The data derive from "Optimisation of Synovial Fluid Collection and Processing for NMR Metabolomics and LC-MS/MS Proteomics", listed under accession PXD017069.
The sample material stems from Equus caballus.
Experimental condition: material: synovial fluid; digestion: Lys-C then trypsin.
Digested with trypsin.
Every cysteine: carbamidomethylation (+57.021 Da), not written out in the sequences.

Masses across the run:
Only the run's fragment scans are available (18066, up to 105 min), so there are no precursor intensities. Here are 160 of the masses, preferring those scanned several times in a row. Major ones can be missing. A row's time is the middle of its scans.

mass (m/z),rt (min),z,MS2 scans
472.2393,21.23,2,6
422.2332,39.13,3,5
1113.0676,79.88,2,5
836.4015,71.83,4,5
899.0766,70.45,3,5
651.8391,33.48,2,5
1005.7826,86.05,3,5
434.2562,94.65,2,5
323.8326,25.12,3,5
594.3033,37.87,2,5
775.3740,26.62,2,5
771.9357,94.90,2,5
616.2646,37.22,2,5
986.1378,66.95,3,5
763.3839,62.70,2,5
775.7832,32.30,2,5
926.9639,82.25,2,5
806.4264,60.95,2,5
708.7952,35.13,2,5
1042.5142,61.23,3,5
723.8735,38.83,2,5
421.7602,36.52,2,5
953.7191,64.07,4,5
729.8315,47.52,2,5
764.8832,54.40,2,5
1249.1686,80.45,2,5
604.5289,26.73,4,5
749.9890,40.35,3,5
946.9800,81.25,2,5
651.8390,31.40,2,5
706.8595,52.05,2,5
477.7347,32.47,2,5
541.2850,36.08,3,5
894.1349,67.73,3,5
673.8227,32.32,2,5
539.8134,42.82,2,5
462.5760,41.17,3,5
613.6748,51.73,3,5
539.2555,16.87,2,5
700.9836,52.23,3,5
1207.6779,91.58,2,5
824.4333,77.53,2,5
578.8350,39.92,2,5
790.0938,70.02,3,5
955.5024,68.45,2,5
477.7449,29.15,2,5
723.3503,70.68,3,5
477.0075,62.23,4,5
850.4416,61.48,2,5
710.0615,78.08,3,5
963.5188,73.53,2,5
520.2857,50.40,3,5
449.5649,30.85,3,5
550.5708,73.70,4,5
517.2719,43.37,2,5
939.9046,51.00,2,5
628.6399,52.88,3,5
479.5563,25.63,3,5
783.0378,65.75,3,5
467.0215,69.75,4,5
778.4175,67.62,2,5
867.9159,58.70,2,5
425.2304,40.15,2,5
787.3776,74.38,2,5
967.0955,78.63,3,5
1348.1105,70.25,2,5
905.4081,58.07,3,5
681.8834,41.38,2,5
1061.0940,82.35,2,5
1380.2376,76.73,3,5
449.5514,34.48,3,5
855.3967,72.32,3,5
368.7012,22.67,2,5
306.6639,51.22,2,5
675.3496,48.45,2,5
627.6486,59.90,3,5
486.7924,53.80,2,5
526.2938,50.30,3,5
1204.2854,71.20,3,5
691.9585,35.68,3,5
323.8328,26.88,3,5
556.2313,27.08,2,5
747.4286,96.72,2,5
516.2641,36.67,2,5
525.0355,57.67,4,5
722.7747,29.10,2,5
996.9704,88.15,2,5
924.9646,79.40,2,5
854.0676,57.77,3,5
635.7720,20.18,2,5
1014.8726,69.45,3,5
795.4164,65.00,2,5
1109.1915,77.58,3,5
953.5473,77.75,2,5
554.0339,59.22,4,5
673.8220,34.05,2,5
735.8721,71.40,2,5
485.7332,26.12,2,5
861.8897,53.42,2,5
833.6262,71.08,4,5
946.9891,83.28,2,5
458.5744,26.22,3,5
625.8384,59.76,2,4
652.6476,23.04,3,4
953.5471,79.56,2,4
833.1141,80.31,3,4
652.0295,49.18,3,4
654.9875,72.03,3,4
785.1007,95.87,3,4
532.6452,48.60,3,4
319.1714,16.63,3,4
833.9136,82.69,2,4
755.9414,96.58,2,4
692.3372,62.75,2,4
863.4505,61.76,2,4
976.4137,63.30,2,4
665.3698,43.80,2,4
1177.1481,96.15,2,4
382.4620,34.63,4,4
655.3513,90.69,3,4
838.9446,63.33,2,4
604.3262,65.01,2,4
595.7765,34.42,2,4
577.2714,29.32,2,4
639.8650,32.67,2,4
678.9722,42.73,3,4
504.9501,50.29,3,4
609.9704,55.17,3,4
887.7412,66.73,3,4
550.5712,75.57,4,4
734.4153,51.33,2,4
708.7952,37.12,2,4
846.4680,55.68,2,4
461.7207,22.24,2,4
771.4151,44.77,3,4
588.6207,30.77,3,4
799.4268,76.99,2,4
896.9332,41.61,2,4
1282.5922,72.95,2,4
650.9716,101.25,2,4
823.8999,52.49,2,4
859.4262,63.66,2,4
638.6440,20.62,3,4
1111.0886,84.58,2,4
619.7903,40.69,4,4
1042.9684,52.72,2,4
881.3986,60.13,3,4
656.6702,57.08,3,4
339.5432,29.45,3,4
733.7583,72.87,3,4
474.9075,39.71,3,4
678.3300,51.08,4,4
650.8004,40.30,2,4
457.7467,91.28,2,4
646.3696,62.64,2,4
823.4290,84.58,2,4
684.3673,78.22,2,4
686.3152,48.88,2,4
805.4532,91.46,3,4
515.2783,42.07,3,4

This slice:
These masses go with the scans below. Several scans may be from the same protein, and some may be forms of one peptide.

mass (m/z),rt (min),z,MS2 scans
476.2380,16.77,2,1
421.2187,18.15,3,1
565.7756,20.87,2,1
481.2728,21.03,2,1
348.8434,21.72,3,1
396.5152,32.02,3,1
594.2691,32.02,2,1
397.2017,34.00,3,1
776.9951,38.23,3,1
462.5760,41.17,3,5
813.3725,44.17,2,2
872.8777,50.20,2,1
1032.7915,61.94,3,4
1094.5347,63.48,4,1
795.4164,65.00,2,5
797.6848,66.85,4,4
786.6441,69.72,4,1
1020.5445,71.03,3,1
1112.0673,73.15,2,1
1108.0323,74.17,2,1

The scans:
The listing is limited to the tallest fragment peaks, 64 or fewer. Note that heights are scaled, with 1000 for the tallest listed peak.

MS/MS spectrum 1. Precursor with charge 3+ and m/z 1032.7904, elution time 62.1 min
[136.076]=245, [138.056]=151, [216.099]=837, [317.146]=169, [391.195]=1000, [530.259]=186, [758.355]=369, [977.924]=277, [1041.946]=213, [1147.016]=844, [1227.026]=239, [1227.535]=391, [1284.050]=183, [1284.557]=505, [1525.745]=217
Candidates, best first: {"TNTNVNCPIECFMPLDVQADRDDSRE": "fairly high"}
Protein: Fibronectin (FN1, Q28377)
Identified fragments: {"y3": 391.195, "y13^2": 758.355, "y17^2": 1041.946, "y19^2": 1147.016, "y20^2": 1227.026, "y21^2": 1284.050, "b2": 216.099, "b3": 317.146, "b5": 530.259, "y20^2 iso1": 1227.535, "y21^2 iso1": 1284.557}

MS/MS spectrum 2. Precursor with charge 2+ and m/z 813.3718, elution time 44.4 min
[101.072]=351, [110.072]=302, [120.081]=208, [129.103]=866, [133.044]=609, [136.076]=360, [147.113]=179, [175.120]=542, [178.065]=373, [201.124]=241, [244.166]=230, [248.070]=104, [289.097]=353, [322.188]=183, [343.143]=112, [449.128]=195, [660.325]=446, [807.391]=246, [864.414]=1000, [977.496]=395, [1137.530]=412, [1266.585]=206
Candidates, best first: {"LSCQCLGFGSGHFR": "high"}
Protein: Fibronectin (FN1, Q28377)
Identified fragments: {"y1": 175.120, "y2": 322.188, "y6": 660.325, "y7": 807.391, "y8": 864.414, "y9": 977.496, "y10": 1137.530, "b2": 201.124, "b3-18": 343.143, "int SC": 248.070, "int CQ": 289.097, "int CQC": 449.128, "Q immonium": 101.072, "H immonium": 110.072, "F immonium": 120.081, "C(cam) immonium": 133.044}

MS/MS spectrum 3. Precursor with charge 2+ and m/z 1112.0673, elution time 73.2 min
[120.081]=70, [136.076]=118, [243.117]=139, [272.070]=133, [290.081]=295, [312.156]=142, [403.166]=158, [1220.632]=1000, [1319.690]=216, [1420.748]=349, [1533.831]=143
Candidates, best first: {"MLPM(+15.99)KETGVMYSIMVHALR": "very low", "M(+15.99)LPMKETGVMYSIMVHALR": "very low", "MLP(+15.99)MKETGVMYSIMVHALR": "very low"}
Protein: DNA-dependent protein kinase catalytic subunit (Q8WN21), if the peptide is right
Identified fragments under the best match: {"y10": 1220.632, "y11": 1319.690, "Y immonium": 136.076}

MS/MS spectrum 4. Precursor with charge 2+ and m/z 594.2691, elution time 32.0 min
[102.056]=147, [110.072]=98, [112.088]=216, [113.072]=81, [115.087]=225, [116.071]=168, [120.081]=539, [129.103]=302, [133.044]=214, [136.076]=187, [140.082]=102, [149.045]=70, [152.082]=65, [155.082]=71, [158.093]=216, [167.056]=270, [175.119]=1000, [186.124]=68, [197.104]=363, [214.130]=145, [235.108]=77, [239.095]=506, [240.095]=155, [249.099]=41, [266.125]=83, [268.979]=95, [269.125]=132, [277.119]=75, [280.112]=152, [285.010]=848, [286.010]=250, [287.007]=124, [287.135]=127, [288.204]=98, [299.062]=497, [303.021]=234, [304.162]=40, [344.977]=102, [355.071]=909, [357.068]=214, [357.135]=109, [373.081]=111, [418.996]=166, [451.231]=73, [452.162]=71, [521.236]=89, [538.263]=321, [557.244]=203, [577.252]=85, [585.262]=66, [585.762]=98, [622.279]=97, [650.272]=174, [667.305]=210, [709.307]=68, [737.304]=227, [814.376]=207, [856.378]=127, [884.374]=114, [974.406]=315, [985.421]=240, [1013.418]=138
Candidates, best first: {"GRCFESFER": "high"}
Protein: SMB domain-containing protein (F6VTD3)
Identified fragments: {"y1": 175.119, "y2": 304.162, "y3": 451.231, "y4": 538.263, "y5": 667.305, "y6": 814.376, "y7": 974.406, "b2": 214.130, "b4": 521.236, "b5": 650.272, "b6": 737.304, "b7": 884.374, "b8": 1013.418, "y1-17": 158.093, "y2-17": 287.135, "y8-17^2": 557.244, "b2-17": 197.104, "b3-17": 357.135, "a5": 622.279, "a6": 709.307, "a7": 856.378, "a8": 985.421, "p-18^2": 585.262, "E immonium": 102.056, "R-17 immonium": 112.088, "F immonium": 120.081, "C(cam) immonium": 133.044}

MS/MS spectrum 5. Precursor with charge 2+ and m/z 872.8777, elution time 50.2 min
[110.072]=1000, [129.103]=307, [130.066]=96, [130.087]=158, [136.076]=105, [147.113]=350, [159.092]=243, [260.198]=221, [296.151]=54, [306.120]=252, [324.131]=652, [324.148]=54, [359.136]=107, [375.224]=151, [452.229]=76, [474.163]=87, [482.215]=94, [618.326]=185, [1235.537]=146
Candidates, best first: {"EGHWGAVCDDGWDIK": "fairly high"}
Protein: CD5 molecule like (CD5L, A0A9L0TP99)
Identified fragments: {"y1": 147.113, "y2": 260.198, "y3": 375.224, "y5": 618.326, "y11": 1235.537, "b3": 324.131, "y1-18": 129.103, "y1-17": 130.087, "b3-18": 306.120, "int HW-28": 296.151, "int HW": 324.148, "int DGW": 359.136, "int DDGW": 474.163, "H immonium": 110.072, "W immonium": 159.092}

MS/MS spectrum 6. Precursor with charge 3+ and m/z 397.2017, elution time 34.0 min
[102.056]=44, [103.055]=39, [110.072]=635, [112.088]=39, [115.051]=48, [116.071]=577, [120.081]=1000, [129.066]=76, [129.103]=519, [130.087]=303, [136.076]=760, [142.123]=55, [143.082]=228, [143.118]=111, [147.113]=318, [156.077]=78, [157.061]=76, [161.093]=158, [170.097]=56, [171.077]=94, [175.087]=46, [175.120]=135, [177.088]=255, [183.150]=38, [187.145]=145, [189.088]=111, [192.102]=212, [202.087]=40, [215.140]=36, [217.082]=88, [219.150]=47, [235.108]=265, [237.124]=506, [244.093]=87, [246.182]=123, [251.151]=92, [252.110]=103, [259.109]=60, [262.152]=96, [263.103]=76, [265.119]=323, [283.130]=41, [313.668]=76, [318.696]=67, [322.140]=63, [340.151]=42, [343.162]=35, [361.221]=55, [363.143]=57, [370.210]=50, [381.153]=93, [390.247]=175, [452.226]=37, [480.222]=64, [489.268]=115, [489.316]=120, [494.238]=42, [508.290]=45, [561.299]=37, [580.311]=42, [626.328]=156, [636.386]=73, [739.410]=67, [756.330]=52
Candidates, best first: {"STDFLHNEVK": "high"}
Protein: SMB domain-containing protein (F6VTD3)
Identified fragments: {"y1": 147.113, "y2": 246.182, "y4": 489.268, "y5": 626.328, "y5^2": 313.668, "y6": 739.410, "y6^2": 370.210, "b2": 189.088, "y1-18": 129.103, "y1-17": 130.087, "b2-18": 171.077, "a2": 161.093, "int NEV": 343.162, "int HNE-18": 363.143, "int HNE": 381.153, "int HNEV": 480.222, "int LHNE": 494.238, "E immonium": 102.056, "H immonium": 110.072, "F immonium": 120.081}

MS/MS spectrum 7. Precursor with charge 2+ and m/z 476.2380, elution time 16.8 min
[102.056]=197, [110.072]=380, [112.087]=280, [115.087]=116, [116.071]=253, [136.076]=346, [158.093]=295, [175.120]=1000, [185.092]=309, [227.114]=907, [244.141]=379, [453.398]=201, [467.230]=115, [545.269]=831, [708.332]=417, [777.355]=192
Candidates, best first: {"SRYPSGER": "medium"}
Protein: Complement factor H (CFH, F6ZQ77), if the peptide is right
Identified fragments: {"y1": 175.120, "y5": 545.269, "y6": 708.332, "b2": 244.141, "b7": 777.355, "y1-17": 158.093, "b2-17": 227.114, "p-18^2": 467.230, "int PS": 185.092, "E immonium": 102.056, "R-17 immonium": 112.087, "Y immonium": 136.076}

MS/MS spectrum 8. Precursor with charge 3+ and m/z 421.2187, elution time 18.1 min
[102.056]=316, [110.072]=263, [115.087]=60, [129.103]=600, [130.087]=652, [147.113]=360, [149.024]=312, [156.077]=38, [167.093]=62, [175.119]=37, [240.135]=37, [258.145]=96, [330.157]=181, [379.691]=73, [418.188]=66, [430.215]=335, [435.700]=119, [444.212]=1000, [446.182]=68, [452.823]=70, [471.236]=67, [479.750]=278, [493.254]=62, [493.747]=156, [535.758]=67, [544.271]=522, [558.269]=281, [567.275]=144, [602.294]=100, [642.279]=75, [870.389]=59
Candidates, best first: {"RCEGRVEVEK": "fairly high"}
Protein: CD5 molecule like (CD5L, A0A9L0TP99)
Identified fragments: {"y1": 147.113, "b3": 446.182, "b5^2": 330.157, "b6^2": 379.691, "b7^2": 444.212, "b8^2": 493.747, "b9^2": 558.269, "y1-18": 129.103, "y1-17": 130.087, "y2-18": 258.145, "y9-18^2": 544.271, "b5-17": 642.279, "b7-17": 870.389, "b7-17^2": 435.700, "a3": 418.188, "E immonium": 102.056}

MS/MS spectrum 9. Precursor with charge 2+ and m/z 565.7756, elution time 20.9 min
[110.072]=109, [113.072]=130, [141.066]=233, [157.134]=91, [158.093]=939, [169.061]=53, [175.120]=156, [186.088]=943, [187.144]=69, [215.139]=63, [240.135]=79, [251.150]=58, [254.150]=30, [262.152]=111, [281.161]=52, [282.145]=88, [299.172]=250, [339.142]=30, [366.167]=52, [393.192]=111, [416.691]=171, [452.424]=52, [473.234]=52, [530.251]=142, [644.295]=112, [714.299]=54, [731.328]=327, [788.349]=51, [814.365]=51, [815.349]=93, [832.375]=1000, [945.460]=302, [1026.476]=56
Candidates, best first: {"NAITSNHMSR": "high"}
Protein: Complement factor H (CFH, F6ZQ77)
Identified fragments: {"y1": 175.120, "y2": 262.152, "y3": 393.192, "y4": 530.251, "y5": 644.295, "y6": 731.328, "y6^2": 366.167, "y7": 832.375, "y7^2": 416.691, "y8": 945.460, "y8^2": 473.234, "b2": 186.088, "b3": 299.172, "y6-17": 714.299, "y7-18": 814.365, "y7-17": 815.349, "b2-17": 169.061, "b3-18": 281.161, "b3-17": 282.145, "a2": 158.093, "int IT-28": 187.144, "int IT": 215.139, "int SNH": 339.142, "H immonium": 110.072}

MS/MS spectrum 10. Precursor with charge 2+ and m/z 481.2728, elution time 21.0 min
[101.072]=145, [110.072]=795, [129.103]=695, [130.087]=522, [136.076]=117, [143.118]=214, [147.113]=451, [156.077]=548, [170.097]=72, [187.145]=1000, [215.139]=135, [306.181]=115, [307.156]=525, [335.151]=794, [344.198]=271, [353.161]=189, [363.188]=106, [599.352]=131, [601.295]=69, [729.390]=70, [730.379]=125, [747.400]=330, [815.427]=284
Candidates, best first: unknown

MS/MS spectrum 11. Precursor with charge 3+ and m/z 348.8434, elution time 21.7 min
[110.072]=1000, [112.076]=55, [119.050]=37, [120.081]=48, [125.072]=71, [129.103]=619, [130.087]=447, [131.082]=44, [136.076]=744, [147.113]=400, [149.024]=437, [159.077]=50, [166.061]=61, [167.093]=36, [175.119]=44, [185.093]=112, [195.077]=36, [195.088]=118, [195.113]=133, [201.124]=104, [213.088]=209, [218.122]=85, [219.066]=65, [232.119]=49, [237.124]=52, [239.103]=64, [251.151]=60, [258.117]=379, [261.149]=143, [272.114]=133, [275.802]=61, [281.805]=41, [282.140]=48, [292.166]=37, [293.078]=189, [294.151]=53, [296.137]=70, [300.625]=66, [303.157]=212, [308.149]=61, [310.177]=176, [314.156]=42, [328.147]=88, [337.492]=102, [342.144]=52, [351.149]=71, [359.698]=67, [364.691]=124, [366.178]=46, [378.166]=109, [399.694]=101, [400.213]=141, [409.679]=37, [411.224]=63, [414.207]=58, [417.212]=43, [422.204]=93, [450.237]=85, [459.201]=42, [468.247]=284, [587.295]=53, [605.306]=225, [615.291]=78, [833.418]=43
Candidates, best first: {"NPDIHGTYK": "high"}
Protein: Serpin family F member 1 (SERPINF1, A0A9L0TIY3)
Identified fragments: {"y1": 147.113, "y2": 310.177, "y3": 411.224, "y4": 468.247, "y5": 605.306, "y5^2": 303.157, "y6^2": 359.698, "y7": 833.418, "y7^2": 417.212, "y1-18": 129.103, "y1-17": 130.087, "y2-18": 292.166, "y4-18": 450.237, "y5-18": 587.295, "y5-18^2": 294.151, "b2-17": 195.077, "b4-18": 422.204, "int GT-28": 131.082, "int GT": 159.077, "int HG-28": 167.093, "int PD-28": 185.093, "int HG": 195.088, "int PD": 213.088, "int IH": 251.151, "int HGT": 296.137, "int DIH": 366.178, "int HGTY": 459.201, "H immonium": 110.072, "Y immonium": 136.076}

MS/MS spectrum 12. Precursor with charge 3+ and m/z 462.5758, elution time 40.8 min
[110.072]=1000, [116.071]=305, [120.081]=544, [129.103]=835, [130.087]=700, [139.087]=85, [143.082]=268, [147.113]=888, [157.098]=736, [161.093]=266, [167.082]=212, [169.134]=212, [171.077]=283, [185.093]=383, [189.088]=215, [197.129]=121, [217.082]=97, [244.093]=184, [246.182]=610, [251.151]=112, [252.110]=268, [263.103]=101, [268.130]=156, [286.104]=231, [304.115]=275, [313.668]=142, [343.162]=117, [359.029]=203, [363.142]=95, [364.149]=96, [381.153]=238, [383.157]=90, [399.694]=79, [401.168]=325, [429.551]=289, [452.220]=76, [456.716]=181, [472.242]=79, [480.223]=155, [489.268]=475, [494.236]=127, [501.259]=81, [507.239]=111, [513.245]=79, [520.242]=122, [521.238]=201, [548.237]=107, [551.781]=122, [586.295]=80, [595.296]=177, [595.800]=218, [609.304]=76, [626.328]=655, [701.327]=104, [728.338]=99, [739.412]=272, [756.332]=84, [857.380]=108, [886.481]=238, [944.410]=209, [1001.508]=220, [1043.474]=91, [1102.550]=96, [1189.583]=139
Against scan 6, this peptide measures about 196.12 Da heavier. Shared peaks include scan 6's y1, y2, y4, y5, y5^2 and y6.
Candidates, best first: {"VPSTDFLHNEVK": "high"}
Protein: SMB domain-containing protein (F6VTD3)
Identified fragments: {"y1": 147.113, "y2": 246.182, "y4": 489.268, "y5": 626.328, "y5^2": 313.668, "y6": 739.412, "y7": 886.481, "y8": 1001.508, "y8^2": 501.259, "y9": 1102.550, "y9^2": 551.781, "y10": 1189.583, "y10^2": 595.296, "y11^3": 429.551, "b2": 197.129, "y1-18": 129.103, "y1-17": 130.087, "y4-17": 472.242, "y5-17": 609.304, "y10-18^2": 586.295, "a2": 169.134, "int PS-28": 157.098, "int ST-28": 161.093, "int PS-18": 167.082, "int ST-18": 171.077, "int PS": 185.093, "int ST": 189.088, "int TD": 217.082, "int NE": 244.093, "int LH": 251.151, "int HN": 252.110, "int DF": 263.103, "int STD-18": 286.104, "int STD": 304.115, "int NEV": 343.162, "int HNE-18": 363.142, "int TDF": 364.149, "int HNE": 381.153, "int PSTD": 401.168, "int HNEV": 480.223, "int LHNE": 494.236, "int DFLH": 513.245, "int PSTDF": 548.237, "H immonium": 110.072, "F immonium": 120.081, "y10^2 iso1": 595.800}

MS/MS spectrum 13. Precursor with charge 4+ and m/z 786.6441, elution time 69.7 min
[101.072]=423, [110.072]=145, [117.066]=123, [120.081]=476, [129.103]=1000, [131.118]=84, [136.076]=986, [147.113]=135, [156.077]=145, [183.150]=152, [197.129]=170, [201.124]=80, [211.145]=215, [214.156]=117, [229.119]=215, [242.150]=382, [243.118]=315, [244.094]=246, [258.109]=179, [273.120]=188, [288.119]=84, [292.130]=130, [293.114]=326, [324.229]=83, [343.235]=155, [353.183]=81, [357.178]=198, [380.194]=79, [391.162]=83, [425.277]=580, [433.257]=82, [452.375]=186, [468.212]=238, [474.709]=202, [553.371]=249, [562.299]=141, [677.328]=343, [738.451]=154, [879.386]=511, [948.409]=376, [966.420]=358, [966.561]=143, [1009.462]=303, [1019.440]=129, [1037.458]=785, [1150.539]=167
Candidates, best first: no confident match

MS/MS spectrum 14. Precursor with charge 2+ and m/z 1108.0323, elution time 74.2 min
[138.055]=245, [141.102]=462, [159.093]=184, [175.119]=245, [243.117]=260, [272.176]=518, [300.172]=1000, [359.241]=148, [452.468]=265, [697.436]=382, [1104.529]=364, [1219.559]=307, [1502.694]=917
Candidates, best first: {"LWLEGNPWDCSCPLQALR": "fairly high"}
Protein: Insulin-like growth factor-binding protein complex acid labile subunit (IGFALS, A0A3Q2LBE4)
Identified fragments: {"y1": 175.119, "y3": 359.241, "y6": 697.436, "y9": 1104.529, "y10": 1219.559, "y12": 1502.694, "b2": 300.172, "a2": 272.176, "W immonium": 159.093}

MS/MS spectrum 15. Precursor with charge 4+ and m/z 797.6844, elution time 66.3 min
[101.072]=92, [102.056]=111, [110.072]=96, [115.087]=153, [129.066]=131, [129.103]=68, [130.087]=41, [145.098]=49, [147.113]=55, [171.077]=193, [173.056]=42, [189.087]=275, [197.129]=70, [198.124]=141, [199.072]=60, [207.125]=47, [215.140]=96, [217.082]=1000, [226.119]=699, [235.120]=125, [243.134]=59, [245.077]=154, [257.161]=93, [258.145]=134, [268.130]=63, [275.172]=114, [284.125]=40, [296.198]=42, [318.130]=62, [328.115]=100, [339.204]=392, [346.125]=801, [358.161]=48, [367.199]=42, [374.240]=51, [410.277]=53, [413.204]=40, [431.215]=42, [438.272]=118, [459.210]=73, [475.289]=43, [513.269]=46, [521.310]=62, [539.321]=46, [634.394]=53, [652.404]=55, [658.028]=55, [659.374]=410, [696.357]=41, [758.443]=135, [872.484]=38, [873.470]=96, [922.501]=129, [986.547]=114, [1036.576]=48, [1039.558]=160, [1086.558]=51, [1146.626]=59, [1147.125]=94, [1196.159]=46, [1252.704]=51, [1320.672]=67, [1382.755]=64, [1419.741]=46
Candidates, best first: {"TDELPQLVTLPHPNLHGPEILDVPSTVQK": "high"}
Protein: Fibronectin (FN1, Q28377)
Identified fragments: {"y1": 147.113, "y2": 275.172, "y3": 374.240, "y4": 475.289, "y6": 659.374, "y7": 758.443, "y8": 873.470, "y9": 986.547, "y13": 1382.755, "y17^2": 922.501, "y19^2": 1039.558, "y21^2": 1146.626, "y22^2": 1196.159, "y23^2": 1252.704, "b2": 217.082, "b3": 346.125, "b4": 459.210, "y1-18": 129.103, "y1-17": 130.087, "y2-18": 257.161, "y2-17": 258.145, "b2-18": 199.072, "b3-18": 328.115, "a2": 189.087, "a3": 318.130, "a4": 431.215, "int VP": 197.129, "int PQ-28": 198.124, "int PH-28": 207.125, "int TL": 215.140, "int PQ": 226.119, "int PH": 235.120, "int EL": 243.134, "int DE": 245.077, "int GPE": 284.125, "int LPQ": 339.204, "int DEL": 358.161, "int PQLV": 438.272, "int PSTVQ": 513.269, "int PQLVT": 539.321, "int PQLVTL": 652.404, "int PHPNLH": 696.357, "Q immonium": 101.072, "E immonium": 102.056, "H immonium": 110.072, "y21^2 iso1": 1147.125}

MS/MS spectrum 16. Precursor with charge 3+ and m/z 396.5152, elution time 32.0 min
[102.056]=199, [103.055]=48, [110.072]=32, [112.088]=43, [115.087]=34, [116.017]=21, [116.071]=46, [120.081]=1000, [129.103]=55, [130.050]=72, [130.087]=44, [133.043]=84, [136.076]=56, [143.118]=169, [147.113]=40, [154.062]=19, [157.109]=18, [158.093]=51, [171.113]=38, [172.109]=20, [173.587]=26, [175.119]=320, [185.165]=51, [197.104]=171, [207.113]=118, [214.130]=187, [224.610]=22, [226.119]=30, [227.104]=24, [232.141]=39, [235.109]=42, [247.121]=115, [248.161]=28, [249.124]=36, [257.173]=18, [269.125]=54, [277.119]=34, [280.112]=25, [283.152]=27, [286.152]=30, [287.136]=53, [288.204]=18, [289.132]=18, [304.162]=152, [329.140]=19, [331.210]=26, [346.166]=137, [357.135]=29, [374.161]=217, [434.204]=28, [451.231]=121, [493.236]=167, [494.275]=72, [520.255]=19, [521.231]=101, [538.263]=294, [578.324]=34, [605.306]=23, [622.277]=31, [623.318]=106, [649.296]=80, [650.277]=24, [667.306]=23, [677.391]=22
The same neutral mass as scan 4, in a different charge state and at about the same time. The peaks in common include scan 4's b2, b4, b5, y1, y2, y3, y4 and y5.
Candidates, best first: {"GRCFESFER": "high"}
Protein: SMB domain-containing protein (F6VTD3)
Identified fragments: {"y1": 175.119, "y2": 304.162, "y3": 451.231, "y3^2": 226.119, "y4": 538.263, "y5": 667.306, "b2": 214.130, "b3": 374.161, "b4": 521.231, "b5": 650.277, "y1-18": 157.109, "y1-17": 158.093, "y2-18": 286.152, "y2-17": 287.136, "y3-17": 434.204, "y4-18": 520.255, "y5-18": 649.296, "b2-17": 197.104, "b3-17": 357.135, "a3": 346.166, "a4": 493.236, "a5": 622.277, "int SF-28": 207.113, "int SF": 235.109, "int FE-28": 249.124, "int FE": 277.119, "E immonium": 102.056, "R-17 immonium": 112.088, "F immonium": 120.081, "C(cam) immonium": 133.043}

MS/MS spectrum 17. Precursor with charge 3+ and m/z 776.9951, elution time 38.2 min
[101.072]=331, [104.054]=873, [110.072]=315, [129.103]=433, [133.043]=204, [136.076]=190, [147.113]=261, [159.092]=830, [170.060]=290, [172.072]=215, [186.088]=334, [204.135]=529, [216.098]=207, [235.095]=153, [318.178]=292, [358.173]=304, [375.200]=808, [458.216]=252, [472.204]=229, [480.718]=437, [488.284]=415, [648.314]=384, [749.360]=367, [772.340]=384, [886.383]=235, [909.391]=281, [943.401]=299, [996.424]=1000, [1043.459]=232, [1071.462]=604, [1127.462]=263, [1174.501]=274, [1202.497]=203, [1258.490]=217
Candidates, best first: {"WDRQGENGQMMSCTCLGNGK": "high"}
Protein: Fibronectin (FN1, Q28377)
Identified fragments: {"y1": 147.113, "y2": 204.135, "y3": 318.178, "y4": 375.200, "y5": 488.284, "y6": 648.314, "y7": 749.360, "y8": 909.391, "y9": 996.424, "y10": 1127.462, "b3": 458.216, "b6": 772.340, "b7": 886.383, "b8": 943.401, "b8^2": 472.204, "b9": 1071.462, "b10": 1202.497, "y1-18": 129.103, "y4-17": 358.173, "a9": 1043.459, "a10": 1174.501, "int NG": 172.072, "int QG": 186.088, "Q immonium": 101.072, "M immonium": 104.054, "C(cam) immonium": 133.043, "W immonium": 159.092}

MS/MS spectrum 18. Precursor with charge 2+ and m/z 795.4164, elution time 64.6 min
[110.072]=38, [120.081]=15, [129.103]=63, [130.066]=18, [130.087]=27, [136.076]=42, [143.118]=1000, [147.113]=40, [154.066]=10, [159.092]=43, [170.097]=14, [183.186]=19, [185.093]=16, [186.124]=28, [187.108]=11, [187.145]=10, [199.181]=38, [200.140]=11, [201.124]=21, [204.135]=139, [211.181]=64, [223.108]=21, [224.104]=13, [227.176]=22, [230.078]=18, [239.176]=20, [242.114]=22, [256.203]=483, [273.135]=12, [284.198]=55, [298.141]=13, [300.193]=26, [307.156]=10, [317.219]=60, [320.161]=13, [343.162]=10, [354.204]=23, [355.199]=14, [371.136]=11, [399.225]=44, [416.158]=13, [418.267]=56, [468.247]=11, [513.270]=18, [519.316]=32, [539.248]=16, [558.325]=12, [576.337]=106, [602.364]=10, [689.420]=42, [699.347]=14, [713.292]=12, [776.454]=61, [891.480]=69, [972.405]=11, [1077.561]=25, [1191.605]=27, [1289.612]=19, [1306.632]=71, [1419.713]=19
Candidates, best first: unknown

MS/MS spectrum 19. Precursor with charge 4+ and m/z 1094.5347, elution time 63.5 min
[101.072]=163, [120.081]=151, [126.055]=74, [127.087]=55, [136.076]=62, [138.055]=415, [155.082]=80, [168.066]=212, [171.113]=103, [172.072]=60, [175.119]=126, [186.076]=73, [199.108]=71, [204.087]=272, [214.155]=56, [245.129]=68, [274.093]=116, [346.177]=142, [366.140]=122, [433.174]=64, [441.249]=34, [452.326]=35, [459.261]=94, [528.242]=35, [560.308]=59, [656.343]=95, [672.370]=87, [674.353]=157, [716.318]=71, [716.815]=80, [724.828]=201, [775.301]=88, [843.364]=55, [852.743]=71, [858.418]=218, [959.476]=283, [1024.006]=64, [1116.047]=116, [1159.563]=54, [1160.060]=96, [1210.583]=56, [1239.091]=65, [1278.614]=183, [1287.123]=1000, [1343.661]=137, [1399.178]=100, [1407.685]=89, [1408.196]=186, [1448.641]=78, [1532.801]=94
Candidates, best first: {"TPFITNPGYDNGNGIQLPGTSGQQPSVGQQMIFEEHGFRR": "fairly high"}
Protein: Fibronectin (FN1, Q28377)
Identified fragments: {"y1": 175.119, "y5": 672.370, "y16^2": 959.476, "y19^2": 1116.047, "y20^2": 1159.563, "y23^2": 1287.123, "y23^3": 858.418, "y24^2": 1343.661, "y25^2": 1407.685, "b2": 199.108, "b3": 346.177, "b4": 459.261, "b5": 560.308, "b6": 674.353, "b14": 1448.641, "y23-17^2": 1278.614, "y25-17^2": 1399.178, "b4-18": 441.249, "b6-18": 656.343, "a2": 171.113, "int PG-28": 127.087, "int PG": 155.082, "int NG": 172.072, "int PF": 245.129, "int PGYD": 433.174, "int PGTSGQ": 528.242, "Q immonium": 101.072, "F immonium": 120.081, "Y immonium": 136.076, "y20^2 iso1": 1160.060, "y25^2 iso1": 1408.196}

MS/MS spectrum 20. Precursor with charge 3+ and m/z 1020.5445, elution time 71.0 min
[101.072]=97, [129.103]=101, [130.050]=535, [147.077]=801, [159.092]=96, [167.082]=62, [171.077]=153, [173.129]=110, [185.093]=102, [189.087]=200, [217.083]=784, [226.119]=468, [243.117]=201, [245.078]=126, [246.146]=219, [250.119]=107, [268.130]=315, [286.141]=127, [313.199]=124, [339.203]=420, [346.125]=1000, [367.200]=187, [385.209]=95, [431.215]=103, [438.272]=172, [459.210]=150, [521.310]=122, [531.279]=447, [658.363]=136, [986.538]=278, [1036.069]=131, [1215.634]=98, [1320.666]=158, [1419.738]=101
Relative to scan 15, this peptide measures about 128.10 Da lighter. Recurring here: scan 15's b2, b3 and b4. Shifted by that mass: scan 15's y2 to 147.077 (y1 here), y3 to 246.146 (y2 here), y6 to 531.279 (y5 here).
Candidates, best first: {"TDELPQLVTLPHPNLHGPEILDVPSTVQ": "fairly high"}
Protein: Fibronectin (FN1, Q28377)
Identified fragments: {"y1": 147.077, "y2": 246.146, "y5": 531.279, "b2": 217.083, "b3": 346.125, "b4": 459.210, "b22^2": 1215.634, "y1-17": 130.050, "a2": 189.087, "a4": 431.215, "int PS-18": 167.082, "int PS": 185.093, "int PQ": 226.119, "int DE": 245.078, "int PST-18": 268.130, "int PST": 286.141, "int LPQ": 339.203, "int VPST": 385.209, "int PQLV": 438.272, "Q immonium": 101.072}

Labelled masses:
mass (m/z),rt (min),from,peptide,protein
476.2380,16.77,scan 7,SRYPSGER (uncertain),"CFH, if the peptide is right"
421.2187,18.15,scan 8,RCEGRVEVEK,CD5L
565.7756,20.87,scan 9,NAITSNHMSR,CFH
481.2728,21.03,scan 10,no label,-
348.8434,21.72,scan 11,NPDIHGTYK,SERPINF1
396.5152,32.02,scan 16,GRCFESFER,SMB domain-containing protein (F6VTD3)
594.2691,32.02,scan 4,GRCFESFER,SMB domain-containing protein (F6VTD3)
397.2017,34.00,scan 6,STDFLHNEVK,SMB domain-containing protein (F6VTD3)
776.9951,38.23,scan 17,WDRQGENGQMMSCTCLGNGK,FN1
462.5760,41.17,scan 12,VPSTDFLHNEVK,SMB domain-containing protein (F6VTD3)
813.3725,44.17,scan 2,LSCQCLGFGSGHFR,FN1
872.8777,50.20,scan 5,EGHWGAVCDDGWDIK,CD5L
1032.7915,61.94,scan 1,TNTNVNCPIECFMPLDVQADRDDSRE,FN1
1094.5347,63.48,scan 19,TPFITNPGYDNGNGIQLPGTSGQQPSVGQQMIFEEHGFRR,FN1
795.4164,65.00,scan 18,no label,-
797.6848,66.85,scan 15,TDELPQLVTLPHPNLHGPEILDVPSTVQK,FN1
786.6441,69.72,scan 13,no label,-
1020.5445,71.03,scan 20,TDELPQLVTLPHPNLHGPEILDVPSTVQ,FN1
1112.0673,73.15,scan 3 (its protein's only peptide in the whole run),MLPM(+15.99)KETGVMYSIMVHALR (only a guess),"DNA-dependent protein kinase catalytic subunit (Q8WN21), if the peptide is right (rests on one peptide)"
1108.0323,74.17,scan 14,LWLEGNPWDCSCPLQALR,IGFALS

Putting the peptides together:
- Scans 1, 2, 15, 17, 19 and 20: 6 peptides of Fibronectin (FN1, Q28377). These scans cover residues 2082-2150, 2322-2335, 2355-2374 and 2452-2477 of its 2477 residues.
- Scans 4, 6, 12 and 16: 3 peptides of SMB domain-containing protein (F6VTD3). These scans cover residues 72-80 and 297-308 of its 374 residues.
- Scans 5 and 8: 2 peptides of CD5 molecule like (CD5L, A0A9L0TP99). These scans cover residues 74-98 of its 389 residues.